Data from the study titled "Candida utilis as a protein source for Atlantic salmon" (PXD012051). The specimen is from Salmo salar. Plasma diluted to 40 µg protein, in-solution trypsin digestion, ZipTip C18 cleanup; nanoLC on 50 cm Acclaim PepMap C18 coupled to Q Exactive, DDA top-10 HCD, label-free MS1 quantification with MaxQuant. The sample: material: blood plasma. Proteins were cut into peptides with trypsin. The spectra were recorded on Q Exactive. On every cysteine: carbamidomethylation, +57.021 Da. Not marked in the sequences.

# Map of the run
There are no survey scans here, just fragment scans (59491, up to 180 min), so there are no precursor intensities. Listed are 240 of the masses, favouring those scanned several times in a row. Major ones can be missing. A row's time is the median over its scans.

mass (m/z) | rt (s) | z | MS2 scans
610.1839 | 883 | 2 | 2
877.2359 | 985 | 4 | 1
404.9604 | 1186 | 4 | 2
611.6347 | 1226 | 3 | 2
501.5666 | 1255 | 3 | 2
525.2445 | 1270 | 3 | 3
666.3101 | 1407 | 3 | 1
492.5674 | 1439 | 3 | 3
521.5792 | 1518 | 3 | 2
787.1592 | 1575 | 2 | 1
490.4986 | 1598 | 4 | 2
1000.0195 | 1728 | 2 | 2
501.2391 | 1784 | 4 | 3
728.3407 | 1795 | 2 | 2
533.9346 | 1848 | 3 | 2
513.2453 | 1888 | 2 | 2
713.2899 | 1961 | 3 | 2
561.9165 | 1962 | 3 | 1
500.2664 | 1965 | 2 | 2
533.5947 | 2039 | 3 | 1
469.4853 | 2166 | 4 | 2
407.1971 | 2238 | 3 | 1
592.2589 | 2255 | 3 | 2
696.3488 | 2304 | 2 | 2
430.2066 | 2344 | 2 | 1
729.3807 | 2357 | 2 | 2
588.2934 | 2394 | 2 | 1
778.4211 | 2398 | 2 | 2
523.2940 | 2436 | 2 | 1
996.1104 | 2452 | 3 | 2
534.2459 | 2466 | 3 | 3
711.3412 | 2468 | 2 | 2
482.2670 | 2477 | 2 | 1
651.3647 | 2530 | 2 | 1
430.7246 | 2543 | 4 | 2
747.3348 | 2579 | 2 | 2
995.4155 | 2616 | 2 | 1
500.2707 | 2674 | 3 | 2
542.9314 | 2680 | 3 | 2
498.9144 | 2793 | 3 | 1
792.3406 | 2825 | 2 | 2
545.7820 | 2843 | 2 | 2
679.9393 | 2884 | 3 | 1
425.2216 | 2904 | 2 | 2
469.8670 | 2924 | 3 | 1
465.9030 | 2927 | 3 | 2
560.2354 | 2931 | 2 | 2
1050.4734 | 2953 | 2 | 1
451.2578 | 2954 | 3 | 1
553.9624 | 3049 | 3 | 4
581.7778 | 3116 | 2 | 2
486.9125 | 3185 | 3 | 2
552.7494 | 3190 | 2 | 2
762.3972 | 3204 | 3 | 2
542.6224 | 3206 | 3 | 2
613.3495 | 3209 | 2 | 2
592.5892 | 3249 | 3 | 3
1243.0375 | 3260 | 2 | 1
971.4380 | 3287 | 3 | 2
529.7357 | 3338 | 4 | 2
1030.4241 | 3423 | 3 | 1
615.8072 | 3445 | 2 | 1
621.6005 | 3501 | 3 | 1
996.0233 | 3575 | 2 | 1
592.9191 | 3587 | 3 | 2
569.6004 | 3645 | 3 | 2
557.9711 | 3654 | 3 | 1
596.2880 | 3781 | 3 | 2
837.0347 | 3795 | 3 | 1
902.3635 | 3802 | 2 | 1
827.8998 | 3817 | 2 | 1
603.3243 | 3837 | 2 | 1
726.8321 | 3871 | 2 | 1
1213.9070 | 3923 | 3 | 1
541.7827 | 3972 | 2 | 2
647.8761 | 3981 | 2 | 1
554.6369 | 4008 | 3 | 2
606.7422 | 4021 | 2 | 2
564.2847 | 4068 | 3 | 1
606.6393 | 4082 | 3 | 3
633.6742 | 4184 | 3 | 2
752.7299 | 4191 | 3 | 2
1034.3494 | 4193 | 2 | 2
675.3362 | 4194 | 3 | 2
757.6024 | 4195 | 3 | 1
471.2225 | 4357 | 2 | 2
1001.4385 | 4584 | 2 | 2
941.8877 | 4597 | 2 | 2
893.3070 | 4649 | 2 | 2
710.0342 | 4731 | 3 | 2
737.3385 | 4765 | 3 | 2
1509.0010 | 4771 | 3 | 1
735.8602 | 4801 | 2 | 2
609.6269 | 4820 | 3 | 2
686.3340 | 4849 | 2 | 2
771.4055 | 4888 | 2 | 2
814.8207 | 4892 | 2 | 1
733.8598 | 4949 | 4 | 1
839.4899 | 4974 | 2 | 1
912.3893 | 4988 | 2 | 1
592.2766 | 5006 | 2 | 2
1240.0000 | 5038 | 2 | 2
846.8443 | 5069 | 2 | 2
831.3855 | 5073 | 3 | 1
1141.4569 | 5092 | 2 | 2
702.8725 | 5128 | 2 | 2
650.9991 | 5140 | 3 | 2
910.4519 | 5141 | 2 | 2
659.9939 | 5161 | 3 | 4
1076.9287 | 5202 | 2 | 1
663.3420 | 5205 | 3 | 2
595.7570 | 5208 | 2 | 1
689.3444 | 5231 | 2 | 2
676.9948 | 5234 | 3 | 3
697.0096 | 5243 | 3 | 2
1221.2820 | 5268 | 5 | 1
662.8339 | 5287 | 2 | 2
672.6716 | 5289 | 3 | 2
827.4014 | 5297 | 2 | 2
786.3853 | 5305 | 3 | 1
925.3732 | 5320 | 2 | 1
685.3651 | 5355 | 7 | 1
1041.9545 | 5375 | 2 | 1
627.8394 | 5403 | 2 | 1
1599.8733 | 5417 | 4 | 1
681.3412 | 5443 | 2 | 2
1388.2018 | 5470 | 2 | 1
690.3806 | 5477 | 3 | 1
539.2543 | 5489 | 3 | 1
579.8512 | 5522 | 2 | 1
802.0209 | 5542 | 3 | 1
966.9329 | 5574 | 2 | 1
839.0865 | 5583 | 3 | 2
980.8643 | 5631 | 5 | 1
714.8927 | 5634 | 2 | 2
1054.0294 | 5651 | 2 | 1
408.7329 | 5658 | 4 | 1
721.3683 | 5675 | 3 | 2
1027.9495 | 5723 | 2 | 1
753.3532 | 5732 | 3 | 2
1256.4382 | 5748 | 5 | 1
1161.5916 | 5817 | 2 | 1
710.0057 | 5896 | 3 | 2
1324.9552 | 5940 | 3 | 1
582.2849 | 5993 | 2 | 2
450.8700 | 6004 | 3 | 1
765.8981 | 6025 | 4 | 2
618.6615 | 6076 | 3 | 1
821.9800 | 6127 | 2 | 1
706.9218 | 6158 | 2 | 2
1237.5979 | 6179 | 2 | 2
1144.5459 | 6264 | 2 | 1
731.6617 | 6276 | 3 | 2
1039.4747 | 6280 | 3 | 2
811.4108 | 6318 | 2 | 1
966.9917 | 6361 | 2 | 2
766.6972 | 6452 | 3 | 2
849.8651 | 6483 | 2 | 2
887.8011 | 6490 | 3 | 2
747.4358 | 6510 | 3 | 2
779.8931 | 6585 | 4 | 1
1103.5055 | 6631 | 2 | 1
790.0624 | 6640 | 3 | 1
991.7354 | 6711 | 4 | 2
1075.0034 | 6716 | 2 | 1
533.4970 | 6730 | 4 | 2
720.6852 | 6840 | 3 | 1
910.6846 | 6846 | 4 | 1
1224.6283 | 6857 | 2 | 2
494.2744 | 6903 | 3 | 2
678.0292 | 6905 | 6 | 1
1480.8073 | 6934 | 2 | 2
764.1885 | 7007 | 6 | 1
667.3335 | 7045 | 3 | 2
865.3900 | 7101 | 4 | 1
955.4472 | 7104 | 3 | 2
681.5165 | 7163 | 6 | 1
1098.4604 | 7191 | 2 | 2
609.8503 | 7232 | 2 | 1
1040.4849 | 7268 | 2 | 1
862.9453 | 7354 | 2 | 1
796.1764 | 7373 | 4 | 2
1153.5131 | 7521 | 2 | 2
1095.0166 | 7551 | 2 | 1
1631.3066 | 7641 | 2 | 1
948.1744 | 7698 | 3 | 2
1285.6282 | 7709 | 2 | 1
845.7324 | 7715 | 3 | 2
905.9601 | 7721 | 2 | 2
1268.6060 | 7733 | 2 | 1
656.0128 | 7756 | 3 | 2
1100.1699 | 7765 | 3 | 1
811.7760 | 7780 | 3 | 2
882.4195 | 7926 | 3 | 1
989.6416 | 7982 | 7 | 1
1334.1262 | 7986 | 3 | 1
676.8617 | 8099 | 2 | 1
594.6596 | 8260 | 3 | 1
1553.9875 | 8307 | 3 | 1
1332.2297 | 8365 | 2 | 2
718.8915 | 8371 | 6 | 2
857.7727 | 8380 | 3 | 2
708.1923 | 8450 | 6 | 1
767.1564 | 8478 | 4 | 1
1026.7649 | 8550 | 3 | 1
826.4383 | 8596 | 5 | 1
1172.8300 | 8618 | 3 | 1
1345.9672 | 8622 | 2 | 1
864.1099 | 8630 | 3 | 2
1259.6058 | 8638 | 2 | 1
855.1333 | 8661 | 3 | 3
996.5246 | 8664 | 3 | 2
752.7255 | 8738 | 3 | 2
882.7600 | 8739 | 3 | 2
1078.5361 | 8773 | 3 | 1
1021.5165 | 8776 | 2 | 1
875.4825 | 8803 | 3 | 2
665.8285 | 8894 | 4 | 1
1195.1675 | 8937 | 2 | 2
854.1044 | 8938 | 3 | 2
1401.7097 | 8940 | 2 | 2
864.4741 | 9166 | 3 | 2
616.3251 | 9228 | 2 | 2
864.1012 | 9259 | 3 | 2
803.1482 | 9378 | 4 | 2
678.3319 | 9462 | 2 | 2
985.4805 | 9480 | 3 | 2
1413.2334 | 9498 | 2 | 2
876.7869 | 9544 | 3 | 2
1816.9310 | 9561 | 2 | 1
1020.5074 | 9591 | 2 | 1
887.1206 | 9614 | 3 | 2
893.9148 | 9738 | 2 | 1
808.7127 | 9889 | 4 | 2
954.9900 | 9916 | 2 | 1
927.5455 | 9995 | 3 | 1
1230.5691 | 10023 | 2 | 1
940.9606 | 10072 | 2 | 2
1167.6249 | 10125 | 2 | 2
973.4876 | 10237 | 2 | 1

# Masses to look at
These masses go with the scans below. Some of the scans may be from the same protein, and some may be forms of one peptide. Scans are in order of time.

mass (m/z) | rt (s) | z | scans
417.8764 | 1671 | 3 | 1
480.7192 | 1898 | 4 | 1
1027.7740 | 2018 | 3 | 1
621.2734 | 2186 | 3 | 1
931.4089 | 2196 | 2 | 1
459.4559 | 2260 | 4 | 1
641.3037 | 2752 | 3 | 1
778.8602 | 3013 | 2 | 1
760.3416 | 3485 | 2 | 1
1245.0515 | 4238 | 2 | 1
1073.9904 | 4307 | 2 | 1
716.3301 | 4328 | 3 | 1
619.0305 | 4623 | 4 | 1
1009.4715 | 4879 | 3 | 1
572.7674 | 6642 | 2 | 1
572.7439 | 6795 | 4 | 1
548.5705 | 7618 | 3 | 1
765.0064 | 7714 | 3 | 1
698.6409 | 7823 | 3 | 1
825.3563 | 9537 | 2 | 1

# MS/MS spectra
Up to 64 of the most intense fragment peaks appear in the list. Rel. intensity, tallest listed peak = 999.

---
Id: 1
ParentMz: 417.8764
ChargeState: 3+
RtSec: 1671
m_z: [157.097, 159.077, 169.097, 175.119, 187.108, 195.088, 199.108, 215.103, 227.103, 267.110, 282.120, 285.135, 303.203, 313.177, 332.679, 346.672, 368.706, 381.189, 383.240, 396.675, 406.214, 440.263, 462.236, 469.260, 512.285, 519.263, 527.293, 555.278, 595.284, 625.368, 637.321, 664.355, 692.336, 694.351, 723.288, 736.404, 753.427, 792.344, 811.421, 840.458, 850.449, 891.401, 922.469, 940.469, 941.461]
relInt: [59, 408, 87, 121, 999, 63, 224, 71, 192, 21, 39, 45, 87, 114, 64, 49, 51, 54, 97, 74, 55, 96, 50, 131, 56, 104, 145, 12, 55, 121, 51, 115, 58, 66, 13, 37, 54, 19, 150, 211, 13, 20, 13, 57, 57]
Peptide candidates: {"DVPEFHSHGVK": "99%"}
Explained peaks: y3 (303.203); y4 (440.263); y5 (527.293); y6 (664.355); y6^2 (332.679); y7 (811.421); y7^2 (406.214); y8 (940.469); y9^2 (519.263); b2 (215.103); a2 (187.108); int GV (157.097); int HG (195.088); int PE-28 (199.108); int PE (227.103); int SHG (282.120); int FH (285.135); int SHGV (381.189)

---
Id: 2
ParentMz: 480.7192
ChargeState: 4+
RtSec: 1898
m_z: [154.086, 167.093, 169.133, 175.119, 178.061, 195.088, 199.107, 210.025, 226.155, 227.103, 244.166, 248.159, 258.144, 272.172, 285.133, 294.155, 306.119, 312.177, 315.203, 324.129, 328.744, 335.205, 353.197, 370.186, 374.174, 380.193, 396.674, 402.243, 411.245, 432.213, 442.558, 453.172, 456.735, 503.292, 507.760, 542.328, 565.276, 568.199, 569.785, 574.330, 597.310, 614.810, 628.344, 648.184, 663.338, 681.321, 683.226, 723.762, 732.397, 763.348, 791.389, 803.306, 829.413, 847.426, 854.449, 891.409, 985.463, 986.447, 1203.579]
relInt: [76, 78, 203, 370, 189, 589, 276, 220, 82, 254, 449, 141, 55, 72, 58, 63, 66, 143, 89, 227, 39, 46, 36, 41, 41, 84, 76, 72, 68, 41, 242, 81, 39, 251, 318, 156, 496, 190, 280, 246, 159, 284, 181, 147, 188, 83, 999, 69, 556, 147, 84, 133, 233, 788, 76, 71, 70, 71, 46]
Peptide candidates: {"GHEEDDVPEFHSHGVKT": "99%"}
Explained peaks: y2 (248.159); y6 (628.344); y8^2 (456.735); y10^2 (569.785); y10^3 (380.193); b2 (195.088); b3 (324.129); b4 (453.172); b5 (568.199); b6 (683.226); b3-18 (306.119); a2 (167.093); int HGV (294.155)

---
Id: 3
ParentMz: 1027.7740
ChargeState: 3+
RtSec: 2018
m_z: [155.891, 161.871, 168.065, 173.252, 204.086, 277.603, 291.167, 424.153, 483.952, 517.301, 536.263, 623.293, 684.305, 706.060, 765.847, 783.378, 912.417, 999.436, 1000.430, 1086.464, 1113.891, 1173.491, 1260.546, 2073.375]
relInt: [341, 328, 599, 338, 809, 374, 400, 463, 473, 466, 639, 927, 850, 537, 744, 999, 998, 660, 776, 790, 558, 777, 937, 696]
Peptide candidates: {"VPGTHYQPSTSGSSSSSSSSSSSSW(ox)STGSGSK": "40%"}
Explained peaks: y3 (291.167); y6 (536.263); y7 (623.293); y9 (912.417); y10 (999.436); y11 (1086.464); y12 (1173.491); y13 (1260.546); b7 (783.378); int PGTHYQ (684.305); y10 iso1 (1000.430)

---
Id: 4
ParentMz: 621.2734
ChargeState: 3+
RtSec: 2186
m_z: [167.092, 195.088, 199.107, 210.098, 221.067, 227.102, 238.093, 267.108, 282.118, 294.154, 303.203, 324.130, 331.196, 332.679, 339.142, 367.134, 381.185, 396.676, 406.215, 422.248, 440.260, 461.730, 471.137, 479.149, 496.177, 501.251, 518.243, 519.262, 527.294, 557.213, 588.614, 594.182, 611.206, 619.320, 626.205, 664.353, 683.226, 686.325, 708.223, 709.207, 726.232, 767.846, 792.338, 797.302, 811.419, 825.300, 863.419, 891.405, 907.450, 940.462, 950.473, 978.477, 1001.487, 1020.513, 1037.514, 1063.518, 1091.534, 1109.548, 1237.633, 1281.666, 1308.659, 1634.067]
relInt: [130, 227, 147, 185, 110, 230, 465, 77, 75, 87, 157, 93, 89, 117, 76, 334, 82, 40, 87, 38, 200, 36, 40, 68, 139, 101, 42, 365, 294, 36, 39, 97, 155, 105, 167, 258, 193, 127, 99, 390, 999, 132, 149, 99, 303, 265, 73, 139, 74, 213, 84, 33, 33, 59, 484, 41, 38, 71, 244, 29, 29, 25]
Relative to scan 1, this peptide measures about 610.19 Da heavier. The peaks in common include that scan's y4, y5, y6, y6^2, y7, y7^2, y8 and y9^2. Shifted by that mass: scan 1's b2 to 825.300 (b7 here).
Peptide candidates: {"(carb)-GHEEDDVPEFHSHGVK": "90%"}
Explained peaks: y3 (303.203); y4 (440.260); y5 (527.294); y6 (664.353); y6^2 (332.679); y7 (811.419); y7^2 (406.215); y8 (940.462); y9 (1037.514); y9^2 (519.262); b2 (238.093); b3 (367.134); b4 (496.177); b5 (611.206); b6 (726.232); b7 (825.300); y4-18 (422.248); y8-18^2 (461.730); b6-18 (708.223); a2 (210.098); a3 (339.142); a7 (797.302); int HG-28 (167.092); int HG (195.088); int PE-28 (199.107); int PE (227.102); int HE (267.108); int SHG (282.118); int HGV (294.154); int SHGV (381.185)

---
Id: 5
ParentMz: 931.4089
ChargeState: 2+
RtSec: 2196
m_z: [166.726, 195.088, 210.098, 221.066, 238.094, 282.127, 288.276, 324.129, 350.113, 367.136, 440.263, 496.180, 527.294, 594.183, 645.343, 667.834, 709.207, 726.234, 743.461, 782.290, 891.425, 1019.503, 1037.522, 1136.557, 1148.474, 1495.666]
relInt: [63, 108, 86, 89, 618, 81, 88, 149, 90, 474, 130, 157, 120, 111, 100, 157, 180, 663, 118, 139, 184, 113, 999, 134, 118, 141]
Peptide candidates: {"(carb)-GHEEDDVPEFHSHGVK": "40%"}
Explained peaks: y4 (440.263); y5 (527.294); y9 (1037.522); b2 (238.094); b3 (367.136); b4 (496.180); b6 (726.234); y9-18 (1019.503); a2 (210.098); int HG (195.088)

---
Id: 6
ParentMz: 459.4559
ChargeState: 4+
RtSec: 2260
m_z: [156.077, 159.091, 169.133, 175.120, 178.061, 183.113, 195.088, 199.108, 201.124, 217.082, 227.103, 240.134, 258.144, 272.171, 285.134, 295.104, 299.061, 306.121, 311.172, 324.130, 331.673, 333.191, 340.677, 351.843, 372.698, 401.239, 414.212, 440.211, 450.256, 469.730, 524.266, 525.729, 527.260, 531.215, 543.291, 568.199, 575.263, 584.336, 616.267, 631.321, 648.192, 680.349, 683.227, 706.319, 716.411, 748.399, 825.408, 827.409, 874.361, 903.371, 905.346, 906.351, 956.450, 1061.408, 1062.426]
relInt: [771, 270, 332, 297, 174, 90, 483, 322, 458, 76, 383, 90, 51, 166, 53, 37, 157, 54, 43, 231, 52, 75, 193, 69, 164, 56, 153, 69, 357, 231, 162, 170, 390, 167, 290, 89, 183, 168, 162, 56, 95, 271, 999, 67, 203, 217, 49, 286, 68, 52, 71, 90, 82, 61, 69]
Compared with scan 2, the neutral mass is about 85.05 Da lighter. The peaks in common include that scan's b2, b3, b5 and b6. Shifted by that mass, divided by the ion's charge: that scan's y6 to 543.291 (y5 here), y8^2 to 414.212 (y7^2 here), y10^2 to 527.260 (y9^2 here), y10^3 to 351.843 (y9^3 here).
Peptide candidates: {"GHEEDDVPEFHSH(ox)GVK": "70%"}
Explained peaks: y5 (543.291); y6 (680.349); y6^2 (340.677); y7 (827.409); y7^2 (414.212); y8 (956.450); y9^2 (527.260); y9^3 (351.843); b2 (195.088); b3 (324.130); b5 (568.199); b6 (683.227); y6-18^2 (331.673); y8-18^2 (469.730); b3-18 (306.121)

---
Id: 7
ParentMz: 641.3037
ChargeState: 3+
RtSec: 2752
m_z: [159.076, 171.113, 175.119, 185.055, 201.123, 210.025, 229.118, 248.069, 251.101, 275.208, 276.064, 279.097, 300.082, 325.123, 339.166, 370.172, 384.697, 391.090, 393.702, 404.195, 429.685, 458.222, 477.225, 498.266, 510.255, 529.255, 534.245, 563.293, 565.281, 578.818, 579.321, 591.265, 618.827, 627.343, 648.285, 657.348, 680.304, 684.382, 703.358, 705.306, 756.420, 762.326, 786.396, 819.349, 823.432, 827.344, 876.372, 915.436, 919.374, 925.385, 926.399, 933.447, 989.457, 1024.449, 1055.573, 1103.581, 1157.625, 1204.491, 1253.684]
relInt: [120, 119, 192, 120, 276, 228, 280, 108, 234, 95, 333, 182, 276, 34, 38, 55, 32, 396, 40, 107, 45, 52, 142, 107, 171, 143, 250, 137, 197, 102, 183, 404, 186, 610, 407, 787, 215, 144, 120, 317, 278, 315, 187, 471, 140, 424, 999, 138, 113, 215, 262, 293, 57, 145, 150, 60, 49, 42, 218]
Peptide candidates: {"DGSKTTITELGGGGGGGGGGMR": "99%"}
Explained peaks: y1 (175.119); y5 (477.225); y6 (534.245); y7 (591.265); y8 (648.285); y9 (705.306); y10 (762.326); y11 (819.349); y12 (876.372); y13 (989.457); b7 (703.358); b9 (933.447); b4-18 (370.172); b8-18 (786.396); b8-18^2 (393.702); b9-18 (915.436); b9-18^2 (458.222)
Probable second peptide in the scan: DCDYLPTGNKVPRPCK, charge 3, m/z 640.64; its peaks: b2 (276.064); b3 (391.090); y3 (404.195); y5 (657.348); y6 (756.420); y9 (1055.573)

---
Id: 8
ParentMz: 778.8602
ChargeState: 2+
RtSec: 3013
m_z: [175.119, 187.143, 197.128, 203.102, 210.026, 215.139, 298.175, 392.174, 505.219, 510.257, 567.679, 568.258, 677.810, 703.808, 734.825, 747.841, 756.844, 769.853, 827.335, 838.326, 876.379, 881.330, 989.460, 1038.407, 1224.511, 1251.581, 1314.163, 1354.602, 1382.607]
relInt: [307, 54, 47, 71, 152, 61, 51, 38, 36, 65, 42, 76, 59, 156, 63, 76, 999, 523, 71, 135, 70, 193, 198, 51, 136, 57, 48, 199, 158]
Peptide candidates: {"TTITELGGGGGGGGGGMR with a sodium ion in place of a proton (+21.982 Da); the site is not settled": "40%"}
Explained peaks: y1 (175.119); y12 (876.379); y13 (989.460); y16 (1354.602); y16^2 (677.810); b2 (203.102); b5 (568.258); b16 (1251.581); b17 (1382.607); y15-17 (1224.511); b3-18 (298.175); parent-18^2 (769.853); int TI-28 (187.143); int TI-18 (197.128); int TI (215.139)

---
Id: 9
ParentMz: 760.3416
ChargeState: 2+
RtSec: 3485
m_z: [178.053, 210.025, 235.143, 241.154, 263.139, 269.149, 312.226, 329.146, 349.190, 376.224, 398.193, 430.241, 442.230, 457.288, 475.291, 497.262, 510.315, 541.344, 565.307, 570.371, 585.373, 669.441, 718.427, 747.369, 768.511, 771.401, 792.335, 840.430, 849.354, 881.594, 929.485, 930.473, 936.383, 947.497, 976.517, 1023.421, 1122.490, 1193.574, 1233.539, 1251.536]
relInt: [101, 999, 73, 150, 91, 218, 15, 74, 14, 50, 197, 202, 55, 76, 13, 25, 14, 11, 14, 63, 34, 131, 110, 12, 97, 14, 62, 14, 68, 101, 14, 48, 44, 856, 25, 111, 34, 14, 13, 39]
Peptide candidates: {"(+26)-IEEVSSGPGCEAMK": "85%"}
Explained peaks: y3 (349.190); y7 (792.335); y8 (849.354); y9 (936.383); y10 (1023.421); y11 (1122.490); y12 (1251.536); b2 (269.149); b3 (398.193); b4 (497.262); a2 (241.154); int SSGP (329.146)

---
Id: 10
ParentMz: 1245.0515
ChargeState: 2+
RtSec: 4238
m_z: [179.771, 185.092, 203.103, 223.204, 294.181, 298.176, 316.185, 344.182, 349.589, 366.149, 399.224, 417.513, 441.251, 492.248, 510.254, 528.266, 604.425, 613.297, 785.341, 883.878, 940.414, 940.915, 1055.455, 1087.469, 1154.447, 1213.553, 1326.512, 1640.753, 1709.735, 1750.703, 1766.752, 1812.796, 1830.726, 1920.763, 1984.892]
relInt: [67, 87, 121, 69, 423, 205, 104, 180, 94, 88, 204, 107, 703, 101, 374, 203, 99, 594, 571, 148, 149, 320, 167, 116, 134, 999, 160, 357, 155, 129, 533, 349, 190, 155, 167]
Peptide candidates: {"TTITELGGGGGGGGGGM(ox)RGDGDGDFFK": "90%"}
Explained peaks: y2 (294.181); y3 (441.251); y5 (613.297); y7 (785.341); y21 (1830.726); y24^2 (1087.469); b2 (203.103); b3 (316.185); y20-64 (1709.735); y21-64 (1766.752); b2-18 (185.092); b3-18 (298.176); b4-18 (399.224); b5-18 (528.266); b20-64 (1640.753); int ITE (344.182)

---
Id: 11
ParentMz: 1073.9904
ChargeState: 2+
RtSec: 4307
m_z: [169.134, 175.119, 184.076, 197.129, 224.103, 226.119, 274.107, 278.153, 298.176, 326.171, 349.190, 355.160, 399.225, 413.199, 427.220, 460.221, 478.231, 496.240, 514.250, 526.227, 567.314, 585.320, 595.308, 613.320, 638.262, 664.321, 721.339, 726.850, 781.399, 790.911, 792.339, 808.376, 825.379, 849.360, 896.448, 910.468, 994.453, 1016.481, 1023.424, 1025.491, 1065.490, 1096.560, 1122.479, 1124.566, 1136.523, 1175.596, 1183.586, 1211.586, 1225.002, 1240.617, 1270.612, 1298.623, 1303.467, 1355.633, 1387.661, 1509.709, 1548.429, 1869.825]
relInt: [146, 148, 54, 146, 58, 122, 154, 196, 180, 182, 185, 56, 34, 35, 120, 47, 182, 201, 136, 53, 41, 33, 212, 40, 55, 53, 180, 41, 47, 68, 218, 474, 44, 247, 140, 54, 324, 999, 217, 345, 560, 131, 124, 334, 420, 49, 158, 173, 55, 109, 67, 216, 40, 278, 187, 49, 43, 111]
Relative to scan 9, the neutral mass is about 627.30 Da heavier. Recurring here: scan 9's y3, y7, y8, y10 and y11. Shifted by that mass: scan 9's b2 to 896.448 (b8 here), b3 to 1025.491 (b9 here), b4 to 1124.566 (b10 here).
Peptide candidates: {"DGPVERIEEVSSGPGCEAMK": "99%"}
Explained peaks: y2 (278.153); y3 (349.190); y4 (478.231); y5 (638.262); y7 (792.339); y8 (849.360); y10 (1023.424); y11 (1122.479); y15^2 (825.379); y19^2 (1016.481); b8 (896.448); b9 (1025.491); b10 (1124.566); b11 (1211.586); b12 (1298.623); b13 (1355.633); b14^2 (726.850); b15 (1509.709); b18 (1869.825); y4-18 (460.221); a10 (1096.560); a11 (1183.586); parent-17^2 (1065.490); int PV-28 (169.134); int PV (197.129); int PVE (326.171)

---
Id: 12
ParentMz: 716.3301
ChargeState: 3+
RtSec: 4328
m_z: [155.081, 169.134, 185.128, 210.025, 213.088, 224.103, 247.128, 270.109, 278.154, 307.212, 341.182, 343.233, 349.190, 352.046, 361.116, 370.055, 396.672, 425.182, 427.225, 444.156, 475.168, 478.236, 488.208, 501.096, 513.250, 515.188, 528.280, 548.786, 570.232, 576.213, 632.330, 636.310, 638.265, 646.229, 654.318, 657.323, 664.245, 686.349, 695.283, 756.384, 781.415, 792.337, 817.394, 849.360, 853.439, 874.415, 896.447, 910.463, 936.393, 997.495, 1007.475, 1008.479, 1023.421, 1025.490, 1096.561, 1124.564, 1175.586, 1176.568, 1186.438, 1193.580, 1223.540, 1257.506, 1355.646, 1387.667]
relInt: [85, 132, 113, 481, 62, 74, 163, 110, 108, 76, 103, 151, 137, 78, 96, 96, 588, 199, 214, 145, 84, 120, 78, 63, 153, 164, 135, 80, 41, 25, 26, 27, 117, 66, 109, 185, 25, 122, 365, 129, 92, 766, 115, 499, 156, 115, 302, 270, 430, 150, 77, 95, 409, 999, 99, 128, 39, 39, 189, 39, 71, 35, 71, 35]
Same neutral mass as scan 11, at another charge and at about the same time. Shared peaks include that scan's b13, y2, y3, y4, y5, y7, y8 and y10.
Peptide candidates: {"DGPVERIEEVSSGPGCEAMK": "99%"}
Explained peaks: y2 (278.154); y3 (349.190); y4 (478.236); y5 (638.265); y6 (695.283); y7 (792.337); y7^2 (396.672); y8 (849.360); y8^2 (425.182); y9 (936.393); y10 (1023.421); b3 (270.109); b6 (654.318); b8 (896.447); b9 (1025.490); b9^2 (513.250); b10 (1124.564); b13 (1355.646); b6-18 (636.310); b9-18 (1007.475); b11-18 (1193.580); a9 (997.495); a10 (1096.561); int GP (155.081); int CEA (361.116); int PGCE (444.156); int PGCEA (515.188); int ERIE (528.280); int PGCEAM (646.229); b9-18 iso1 (1008.479)

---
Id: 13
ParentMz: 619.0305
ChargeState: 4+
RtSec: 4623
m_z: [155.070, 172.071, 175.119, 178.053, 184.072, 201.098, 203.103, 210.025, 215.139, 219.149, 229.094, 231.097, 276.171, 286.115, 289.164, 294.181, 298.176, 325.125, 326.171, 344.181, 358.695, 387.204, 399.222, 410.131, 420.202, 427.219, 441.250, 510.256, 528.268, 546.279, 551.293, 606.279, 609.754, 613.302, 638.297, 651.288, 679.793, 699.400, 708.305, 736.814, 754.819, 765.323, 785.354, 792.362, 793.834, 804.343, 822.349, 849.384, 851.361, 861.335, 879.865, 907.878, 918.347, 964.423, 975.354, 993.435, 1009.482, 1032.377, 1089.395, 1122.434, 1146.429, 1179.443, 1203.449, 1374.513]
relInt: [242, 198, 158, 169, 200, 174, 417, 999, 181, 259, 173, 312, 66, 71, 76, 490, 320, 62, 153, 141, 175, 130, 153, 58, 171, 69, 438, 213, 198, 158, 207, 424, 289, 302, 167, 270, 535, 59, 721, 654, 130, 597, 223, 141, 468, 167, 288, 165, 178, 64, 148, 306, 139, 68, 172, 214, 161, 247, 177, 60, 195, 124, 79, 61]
Compared with scan 10, this peptide measures about 16.00 Da lighter. Shared peaks include scan 10's b2, y2, y3, y5 and y7.
Peptide candidates: {"TTITELGGGGGGGGGGMRGDGDGDFFK": "99%"}
Explained peaks: y2 (294.181); y3 (441.250); y5 (613.302); y7 (785.354); y12^2 (651.288); y13^2 (679.793); y14^2 (708.305); y15^2 (736.814); y16^2 (765.323); y17^2 (793.834); y18^2 (822.349); y21^2 (907.878); y22^2 (964.423); b2 (203.103); b5 (546.279); y2-18 (276.171); b3-18 (298.176); b4-18 (399.222); b5-18 (528.268); int GGG (172.071); int TI (215.139); int GGGG (229.094); int TE (231.097); int ITE-18 (326.171); int ITE (344.181)

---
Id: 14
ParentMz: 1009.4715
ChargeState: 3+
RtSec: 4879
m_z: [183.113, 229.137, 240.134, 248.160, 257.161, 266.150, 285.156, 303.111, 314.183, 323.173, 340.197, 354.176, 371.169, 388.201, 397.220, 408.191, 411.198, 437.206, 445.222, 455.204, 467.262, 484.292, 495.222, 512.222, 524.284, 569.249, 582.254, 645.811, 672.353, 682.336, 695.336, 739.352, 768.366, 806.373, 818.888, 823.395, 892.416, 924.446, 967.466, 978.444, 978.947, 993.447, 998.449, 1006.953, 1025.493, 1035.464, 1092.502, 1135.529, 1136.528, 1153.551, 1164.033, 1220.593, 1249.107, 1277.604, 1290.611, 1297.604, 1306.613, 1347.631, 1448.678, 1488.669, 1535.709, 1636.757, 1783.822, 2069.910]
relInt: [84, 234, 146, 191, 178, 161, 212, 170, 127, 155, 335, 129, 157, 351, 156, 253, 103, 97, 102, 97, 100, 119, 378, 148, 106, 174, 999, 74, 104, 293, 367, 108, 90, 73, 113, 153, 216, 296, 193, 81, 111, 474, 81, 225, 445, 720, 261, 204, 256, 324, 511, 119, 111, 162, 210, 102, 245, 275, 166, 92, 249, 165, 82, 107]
Peptide candidates: {"GMGGLGGGLGSLGGGDFTSTGHQTTQISSCTK": "99%"}
Explained peaks: y2 (248.160); y3 (408.191); y4 (495.222); y5 (582.254); y6 (695.336); y7 (823.395); y8 (924.446); y9 (1025.493); y10 (1153.551); y11 (1290.611); y11^2 (645.811); y12 (1347.631); y13 (1448.678); y14 (1535.709); y14^2 (768.366); y15 (1636.757); y15^2 (818.888); y16 (1783.822); y16^2 (892.416); y18^2 (978.444); y19^2 (1006.953); y20 (2069.910); y20^2 (1035.464); y22^2 (1135.529); y23^2 (1164.033); y26^2 (1277.604); b4 (303.111); y7-17 (806.373); y10-17 (1136.528); y19-17^2 (998.449); y27-17^2 (1297.604); b6-18 (455.204); b7-18 (512.222); b8-18 (569.249); b9-18 (682.336); b10-18 (739.352); int GGLG (285.156); int FTST (437.206); y18^2 iso1 (978.947)

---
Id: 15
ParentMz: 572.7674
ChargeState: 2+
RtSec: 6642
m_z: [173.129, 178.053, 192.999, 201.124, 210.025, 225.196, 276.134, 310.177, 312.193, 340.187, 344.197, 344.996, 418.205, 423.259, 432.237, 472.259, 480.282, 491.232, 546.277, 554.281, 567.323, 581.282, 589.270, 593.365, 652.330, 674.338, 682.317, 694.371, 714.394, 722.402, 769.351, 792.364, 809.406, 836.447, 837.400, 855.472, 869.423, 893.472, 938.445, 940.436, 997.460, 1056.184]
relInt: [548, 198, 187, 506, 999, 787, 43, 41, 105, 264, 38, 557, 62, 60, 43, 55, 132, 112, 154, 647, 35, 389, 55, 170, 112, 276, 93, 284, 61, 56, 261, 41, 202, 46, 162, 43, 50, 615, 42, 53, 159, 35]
Peptide candidates: {"FGMDLGAFMR": "90%"}
Explained peaks: y5 (581.282); y6 (694.371); y7 (809.406); y8 (940.436); y9 (997.460); y7-17 (792.364)

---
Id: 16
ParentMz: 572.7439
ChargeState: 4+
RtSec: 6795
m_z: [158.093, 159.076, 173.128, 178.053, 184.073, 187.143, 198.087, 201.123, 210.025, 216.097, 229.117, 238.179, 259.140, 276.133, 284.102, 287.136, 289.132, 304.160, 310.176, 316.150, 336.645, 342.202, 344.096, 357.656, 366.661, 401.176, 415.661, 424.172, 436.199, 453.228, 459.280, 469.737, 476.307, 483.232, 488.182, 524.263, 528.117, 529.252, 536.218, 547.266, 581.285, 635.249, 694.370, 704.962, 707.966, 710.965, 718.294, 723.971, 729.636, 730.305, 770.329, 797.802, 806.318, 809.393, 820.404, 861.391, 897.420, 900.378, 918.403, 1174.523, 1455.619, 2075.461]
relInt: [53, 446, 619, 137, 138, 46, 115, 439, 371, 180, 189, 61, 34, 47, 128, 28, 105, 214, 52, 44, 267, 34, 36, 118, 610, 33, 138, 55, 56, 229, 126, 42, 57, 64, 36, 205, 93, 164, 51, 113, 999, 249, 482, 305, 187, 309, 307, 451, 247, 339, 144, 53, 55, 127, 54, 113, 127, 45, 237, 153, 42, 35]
Peptide candidates: {"TGGAADRFGADSFGMDLGAFMR and a calcium ion in place of two protons (+37.947 Da), position not fixed by the fragments": "40%"}
Explained peaks: y3 (453.228); y4 (524.263); y5 (581.285); y6 (694.370); y7^2 (424.172); y11^2 (635.249); y21^3 (729.636); b2 (159.076); b3 (216.097); b4 (287.136); b16^2 (797.802); y1-17 (158.093); y2-17 (289.132); y3-17 (436.199); y7-17^2 (415.661); b3-18 (198.087); a4 (259.140); int FGA (276.133)

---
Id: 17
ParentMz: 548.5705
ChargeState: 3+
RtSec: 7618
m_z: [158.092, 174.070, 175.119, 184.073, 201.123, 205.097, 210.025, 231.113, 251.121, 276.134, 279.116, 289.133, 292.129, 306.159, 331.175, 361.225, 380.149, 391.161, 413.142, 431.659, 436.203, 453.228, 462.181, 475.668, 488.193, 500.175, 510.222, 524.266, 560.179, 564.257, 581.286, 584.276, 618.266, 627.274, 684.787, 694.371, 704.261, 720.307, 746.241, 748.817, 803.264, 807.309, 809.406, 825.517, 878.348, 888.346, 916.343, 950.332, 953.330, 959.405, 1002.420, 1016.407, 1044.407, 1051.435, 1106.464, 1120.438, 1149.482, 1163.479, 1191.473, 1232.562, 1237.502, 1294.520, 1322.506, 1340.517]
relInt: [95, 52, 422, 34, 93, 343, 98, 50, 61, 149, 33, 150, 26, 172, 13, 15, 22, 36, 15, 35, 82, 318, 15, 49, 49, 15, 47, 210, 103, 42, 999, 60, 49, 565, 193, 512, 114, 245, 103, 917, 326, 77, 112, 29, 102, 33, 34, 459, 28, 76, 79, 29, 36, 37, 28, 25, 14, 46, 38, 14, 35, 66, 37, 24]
Peptide candidates: {"FGADSFGMDLGAFMR, carrying a sodium ion in place of a proton (+21.982 Da) at an undetermined site": "90%"}
Explained peaks: y1 (175.119); y2 (306.159); y3 (453.228); y4 (524.266); y5 (581.286); y6 (694.371); y12^2 (684.787); y13^2 (720.307); y14^2 (748.817); b2 (205.097); b3 (276.134); b4 (413.142); b5 (500.175); b7 (704.261); b9 (950.332); b11 (1120.438); b12 (1191.473); y1-17 (158.092); y2-17 (289.133); y3-17 (436.203); y5-17 (564.257); a12 (1163.479); int FM-28 (251.121); int FM (279.116); int SFG (292.129)

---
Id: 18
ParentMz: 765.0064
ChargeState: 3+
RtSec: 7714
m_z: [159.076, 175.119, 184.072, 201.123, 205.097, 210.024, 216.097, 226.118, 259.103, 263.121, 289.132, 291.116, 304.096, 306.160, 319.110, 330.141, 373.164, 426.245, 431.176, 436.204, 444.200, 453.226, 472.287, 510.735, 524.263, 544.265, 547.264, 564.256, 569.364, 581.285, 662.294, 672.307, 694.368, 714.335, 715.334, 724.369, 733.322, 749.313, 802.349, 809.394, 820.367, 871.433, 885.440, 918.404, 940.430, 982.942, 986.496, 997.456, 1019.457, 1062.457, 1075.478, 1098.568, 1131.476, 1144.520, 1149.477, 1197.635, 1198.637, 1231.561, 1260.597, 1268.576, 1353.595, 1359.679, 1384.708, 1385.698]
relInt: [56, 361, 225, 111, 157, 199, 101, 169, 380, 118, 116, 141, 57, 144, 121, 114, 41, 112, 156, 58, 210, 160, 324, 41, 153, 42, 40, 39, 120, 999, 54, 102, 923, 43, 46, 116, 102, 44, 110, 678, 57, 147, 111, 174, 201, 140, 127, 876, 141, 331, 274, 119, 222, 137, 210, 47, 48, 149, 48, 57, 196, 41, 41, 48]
Compared with scan 15, this peptide measures about 1148.48 Da heavier. Shared peaks include that scan's y5, y6, y7, y8 and y9.
Peptide candidates: {"(carb)-TGGAADRFGADSFGMDLGAFMR": "90%"}
Explained peaks: y1 (175.119); y2 (306.160); y3 (453.226); y4 (524.263); y5 (581.285); y6 (694.368); y7 (809.394); y8 (940.430); y9 (997.456); y10 (1144.520); y11 (1231.561); b3 (259.103); b4 (330.141); b7 (672.307); b11 (1062.457); b12 (1149.477); b14 (1353.595); y2-17 (289.132); y3-17 (436.204); y5-17 (564.256); b2-18 (184.072); b8-17 (802.349); b12-18 (1131.476); int FG (205.097); int GMD (304.096)

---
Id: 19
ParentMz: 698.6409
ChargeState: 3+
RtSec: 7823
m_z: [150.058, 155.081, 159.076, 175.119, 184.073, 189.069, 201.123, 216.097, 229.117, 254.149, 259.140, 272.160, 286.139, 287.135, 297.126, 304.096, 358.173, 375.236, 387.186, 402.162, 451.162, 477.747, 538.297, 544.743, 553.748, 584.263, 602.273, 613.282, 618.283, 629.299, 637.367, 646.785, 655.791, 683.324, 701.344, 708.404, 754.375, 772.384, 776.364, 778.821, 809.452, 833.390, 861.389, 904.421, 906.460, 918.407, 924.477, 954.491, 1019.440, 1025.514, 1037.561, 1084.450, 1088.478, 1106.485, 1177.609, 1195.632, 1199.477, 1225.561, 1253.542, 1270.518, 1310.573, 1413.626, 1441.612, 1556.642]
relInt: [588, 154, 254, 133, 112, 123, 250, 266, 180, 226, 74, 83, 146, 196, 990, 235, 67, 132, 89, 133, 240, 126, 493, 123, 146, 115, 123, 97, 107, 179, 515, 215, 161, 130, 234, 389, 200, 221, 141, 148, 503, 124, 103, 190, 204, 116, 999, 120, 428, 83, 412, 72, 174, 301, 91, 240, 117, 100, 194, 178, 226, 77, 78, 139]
Peptide candidates: {"TGGAADRFGADSFGMDLGAFM": "99%"}
Explained peaks: y1 (150.058); y2 (297.126); b2 (159.076); b3 (216.097); b4 (287.135); b5 (358.173); b7 (629.299); b8 (776.364); b9 (833.390); b10 (904.421); b12 (1106.485); b12^2 (553.748); b13 (1253.542); b14 (1310.573); b14^2 (655.791); b15 (1441.612); b16 (1556.642); b16^2 (778.821); b12-18 (1088.478); b12-18^2 (544.743); b14-18^2 (646.785); a4 (259.140); a13 (1225.561); a15 (1413.626); int DLG (286.139); int GMD (304.096); int FGMD (451.162)

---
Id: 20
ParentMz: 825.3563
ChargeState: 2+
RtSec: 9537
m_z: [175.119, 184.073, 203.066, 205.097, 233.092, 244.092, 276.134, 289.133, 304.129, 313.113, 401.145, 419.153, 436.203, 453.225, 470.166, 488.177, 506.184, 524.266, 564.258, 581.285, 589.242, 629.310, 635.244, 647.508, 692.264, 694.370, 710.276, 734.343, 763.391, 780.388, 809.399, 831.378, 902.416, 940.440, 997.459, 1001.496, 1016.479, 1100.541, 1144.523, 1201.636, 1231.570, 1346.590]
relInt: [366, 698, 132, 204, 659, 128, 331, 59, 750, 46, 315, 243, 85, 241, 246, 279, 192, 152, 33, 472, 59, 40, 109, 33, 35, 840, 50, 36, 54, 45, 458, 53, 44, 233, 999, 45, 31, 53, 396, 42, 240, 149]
Against scan 17, this peptide measures about 6.01 Da heavier. Shared peaks include scan 17's y1, y3, y4, y5 and y6. Shifted by that mass: that scan's b4 to 419.153, b5 to 506.184, b7 to 710.276.
Peptide candidates: {"(fo)-FGADSFGMDLGAFMR": "85%"}
Explained peaks: y1 (175.119); y3 (453.225); y4 (524.266); y5 (581.285); y6 (694.370); y7 (809.399); y8 (940.440); y9 (997.459); y10 (1144.523); y11 (1231.570); y12 (1346.590); b2 (233.092); b3 (304.129); b4 (419.153); b5 (506.184); b7 (710.276); y2-17 (289.133); y3-17 (436.203); y5-17 (564.258); b4-18 (401.145); b5-18 (488.177); b6-18 (635.244); b7-18 (692.264); a2 (205.097); a3 (276.134); int DS (203.066); int GAD (244.092)

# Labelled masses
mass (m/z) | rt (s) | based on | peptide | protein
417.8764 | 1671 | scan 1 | DVPEFHSHGVK | Fibrinogen alpha chain (A0A1S3N9Y0)
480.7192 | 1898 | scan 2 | GHEEDDVPEFHSHGVKT | Fibrinogen alpha chain (A0A1S3N9Y0)
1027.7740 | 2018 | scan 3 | VPGTHYQPSTSGSSSSSSSSSSSSW(ox)STGSGSK (only a guess) | Fibrinogen alpha chain (A0A1S3N9Y0), if the peptide is right
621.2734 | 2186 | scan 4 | (carb)-GHEEDDVPEFHSHGVK | Fibrinogen alpha chain (A0A1S3N9Y0)
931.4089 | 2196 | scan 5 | (carb)-GHEEDDVPEFHSHGVK (only a guess) | Fibrinogen alpha chain (A0A1S3N9Y0), if the peptide is right
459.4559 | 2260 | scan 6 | GHEEDDVPEFHSH(ox)GVK (uncertain) | Fibrinogen alpha chain (A0A1S3N9Y0), if the peptide is right
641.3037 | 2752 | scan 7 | DGSKTTITELGGGGGGGGGGMR | Fibrinogen alpha chain (A0A1S3N9Y0)
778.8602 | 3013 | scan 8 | TTITELGGGGGGGGGGMR + a sodium ion in place of a proton (+21.982 Da) (site open) (only a guess) | Fibrinogen alpha chain (A0A1S3N9Y0), if the peptide is right
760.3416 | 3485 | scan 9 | (+26)-IEEVSSGPGCEAMK | Fibrinogen alpha chain (A0A1S3N9Y0)
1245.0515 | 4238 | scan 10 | TTITELGGGGGGGGGGM(ox)RGDGDGDFFK | Fibrinogen alpha chain (A0A1S3N9Y0)
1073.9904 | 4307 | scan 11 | DGPVERIEEVSSGPGCEAMK | Fibrinogen alpha chain (A0A1S3N9Y0)
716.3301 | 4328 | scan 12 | DGPVERIEEVSSGPGCEAMK | Fibrinogen alpha chain (A0A1S3N9Y0)
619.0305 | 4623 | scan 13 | TTITELGGGGGGGGGGMRGDGDGDFFK | Fibrinogen alpha chain (A0A1S3N9Y0)
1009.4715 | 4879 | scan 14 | GMGGLGGGLGSLGGGDFTSTGHQTTQISSCTK | Fibrinogen alpha chain (A0A1S3N9Y0)
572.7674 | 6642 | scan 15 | FGMDLGAFMR | Fibrinogen alpha chain (A0A1S3N9Y0)
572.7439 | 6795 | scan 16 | TGGAADRFGADSFGMDLGAFMR + a calcium ion in place of two protons (+37.947 Da) (site open) (only a guess) | Fibrinogen alpha chain (A0A1S3N9Y0), if the peptide is right
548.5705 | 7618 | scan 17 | FGADSFGMDLGAFMR with a sodium ion in place of a proton (+21.982 Da) (unlocalised) | Fibrinogen alpha chain (A0A1S3N9Y0)
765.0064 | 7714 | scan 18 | (carb)-TGGAADRFGADSFGMDLGAFMR | Fibrinogen alpha chain (A0A1S3N9Y0)
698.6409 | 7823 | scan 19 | TGGAADRFGADSFGMDLGAFM | Fibrinogen alpha chain (A0A1S3N9Y0)
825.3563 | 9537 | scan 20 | (fo)-FGADSFGMDLGAFMR | Fibrinogen alpha chain (A0A1S3N9Y0)

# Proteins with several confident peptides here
- Scans 1, 2, 4, 7, 9, 10, 11, 12, 13, 14, 15, 17, 18, 19 and 20: 12 peptides of Fibrinogen alpha chain (LOC106578169, A0A1S3N9Y0). These scans cover residues 306-368, 379-398 and 446-484 of its 503 residues. Scans 3, 5, 6, 8 and 16 may belong here too.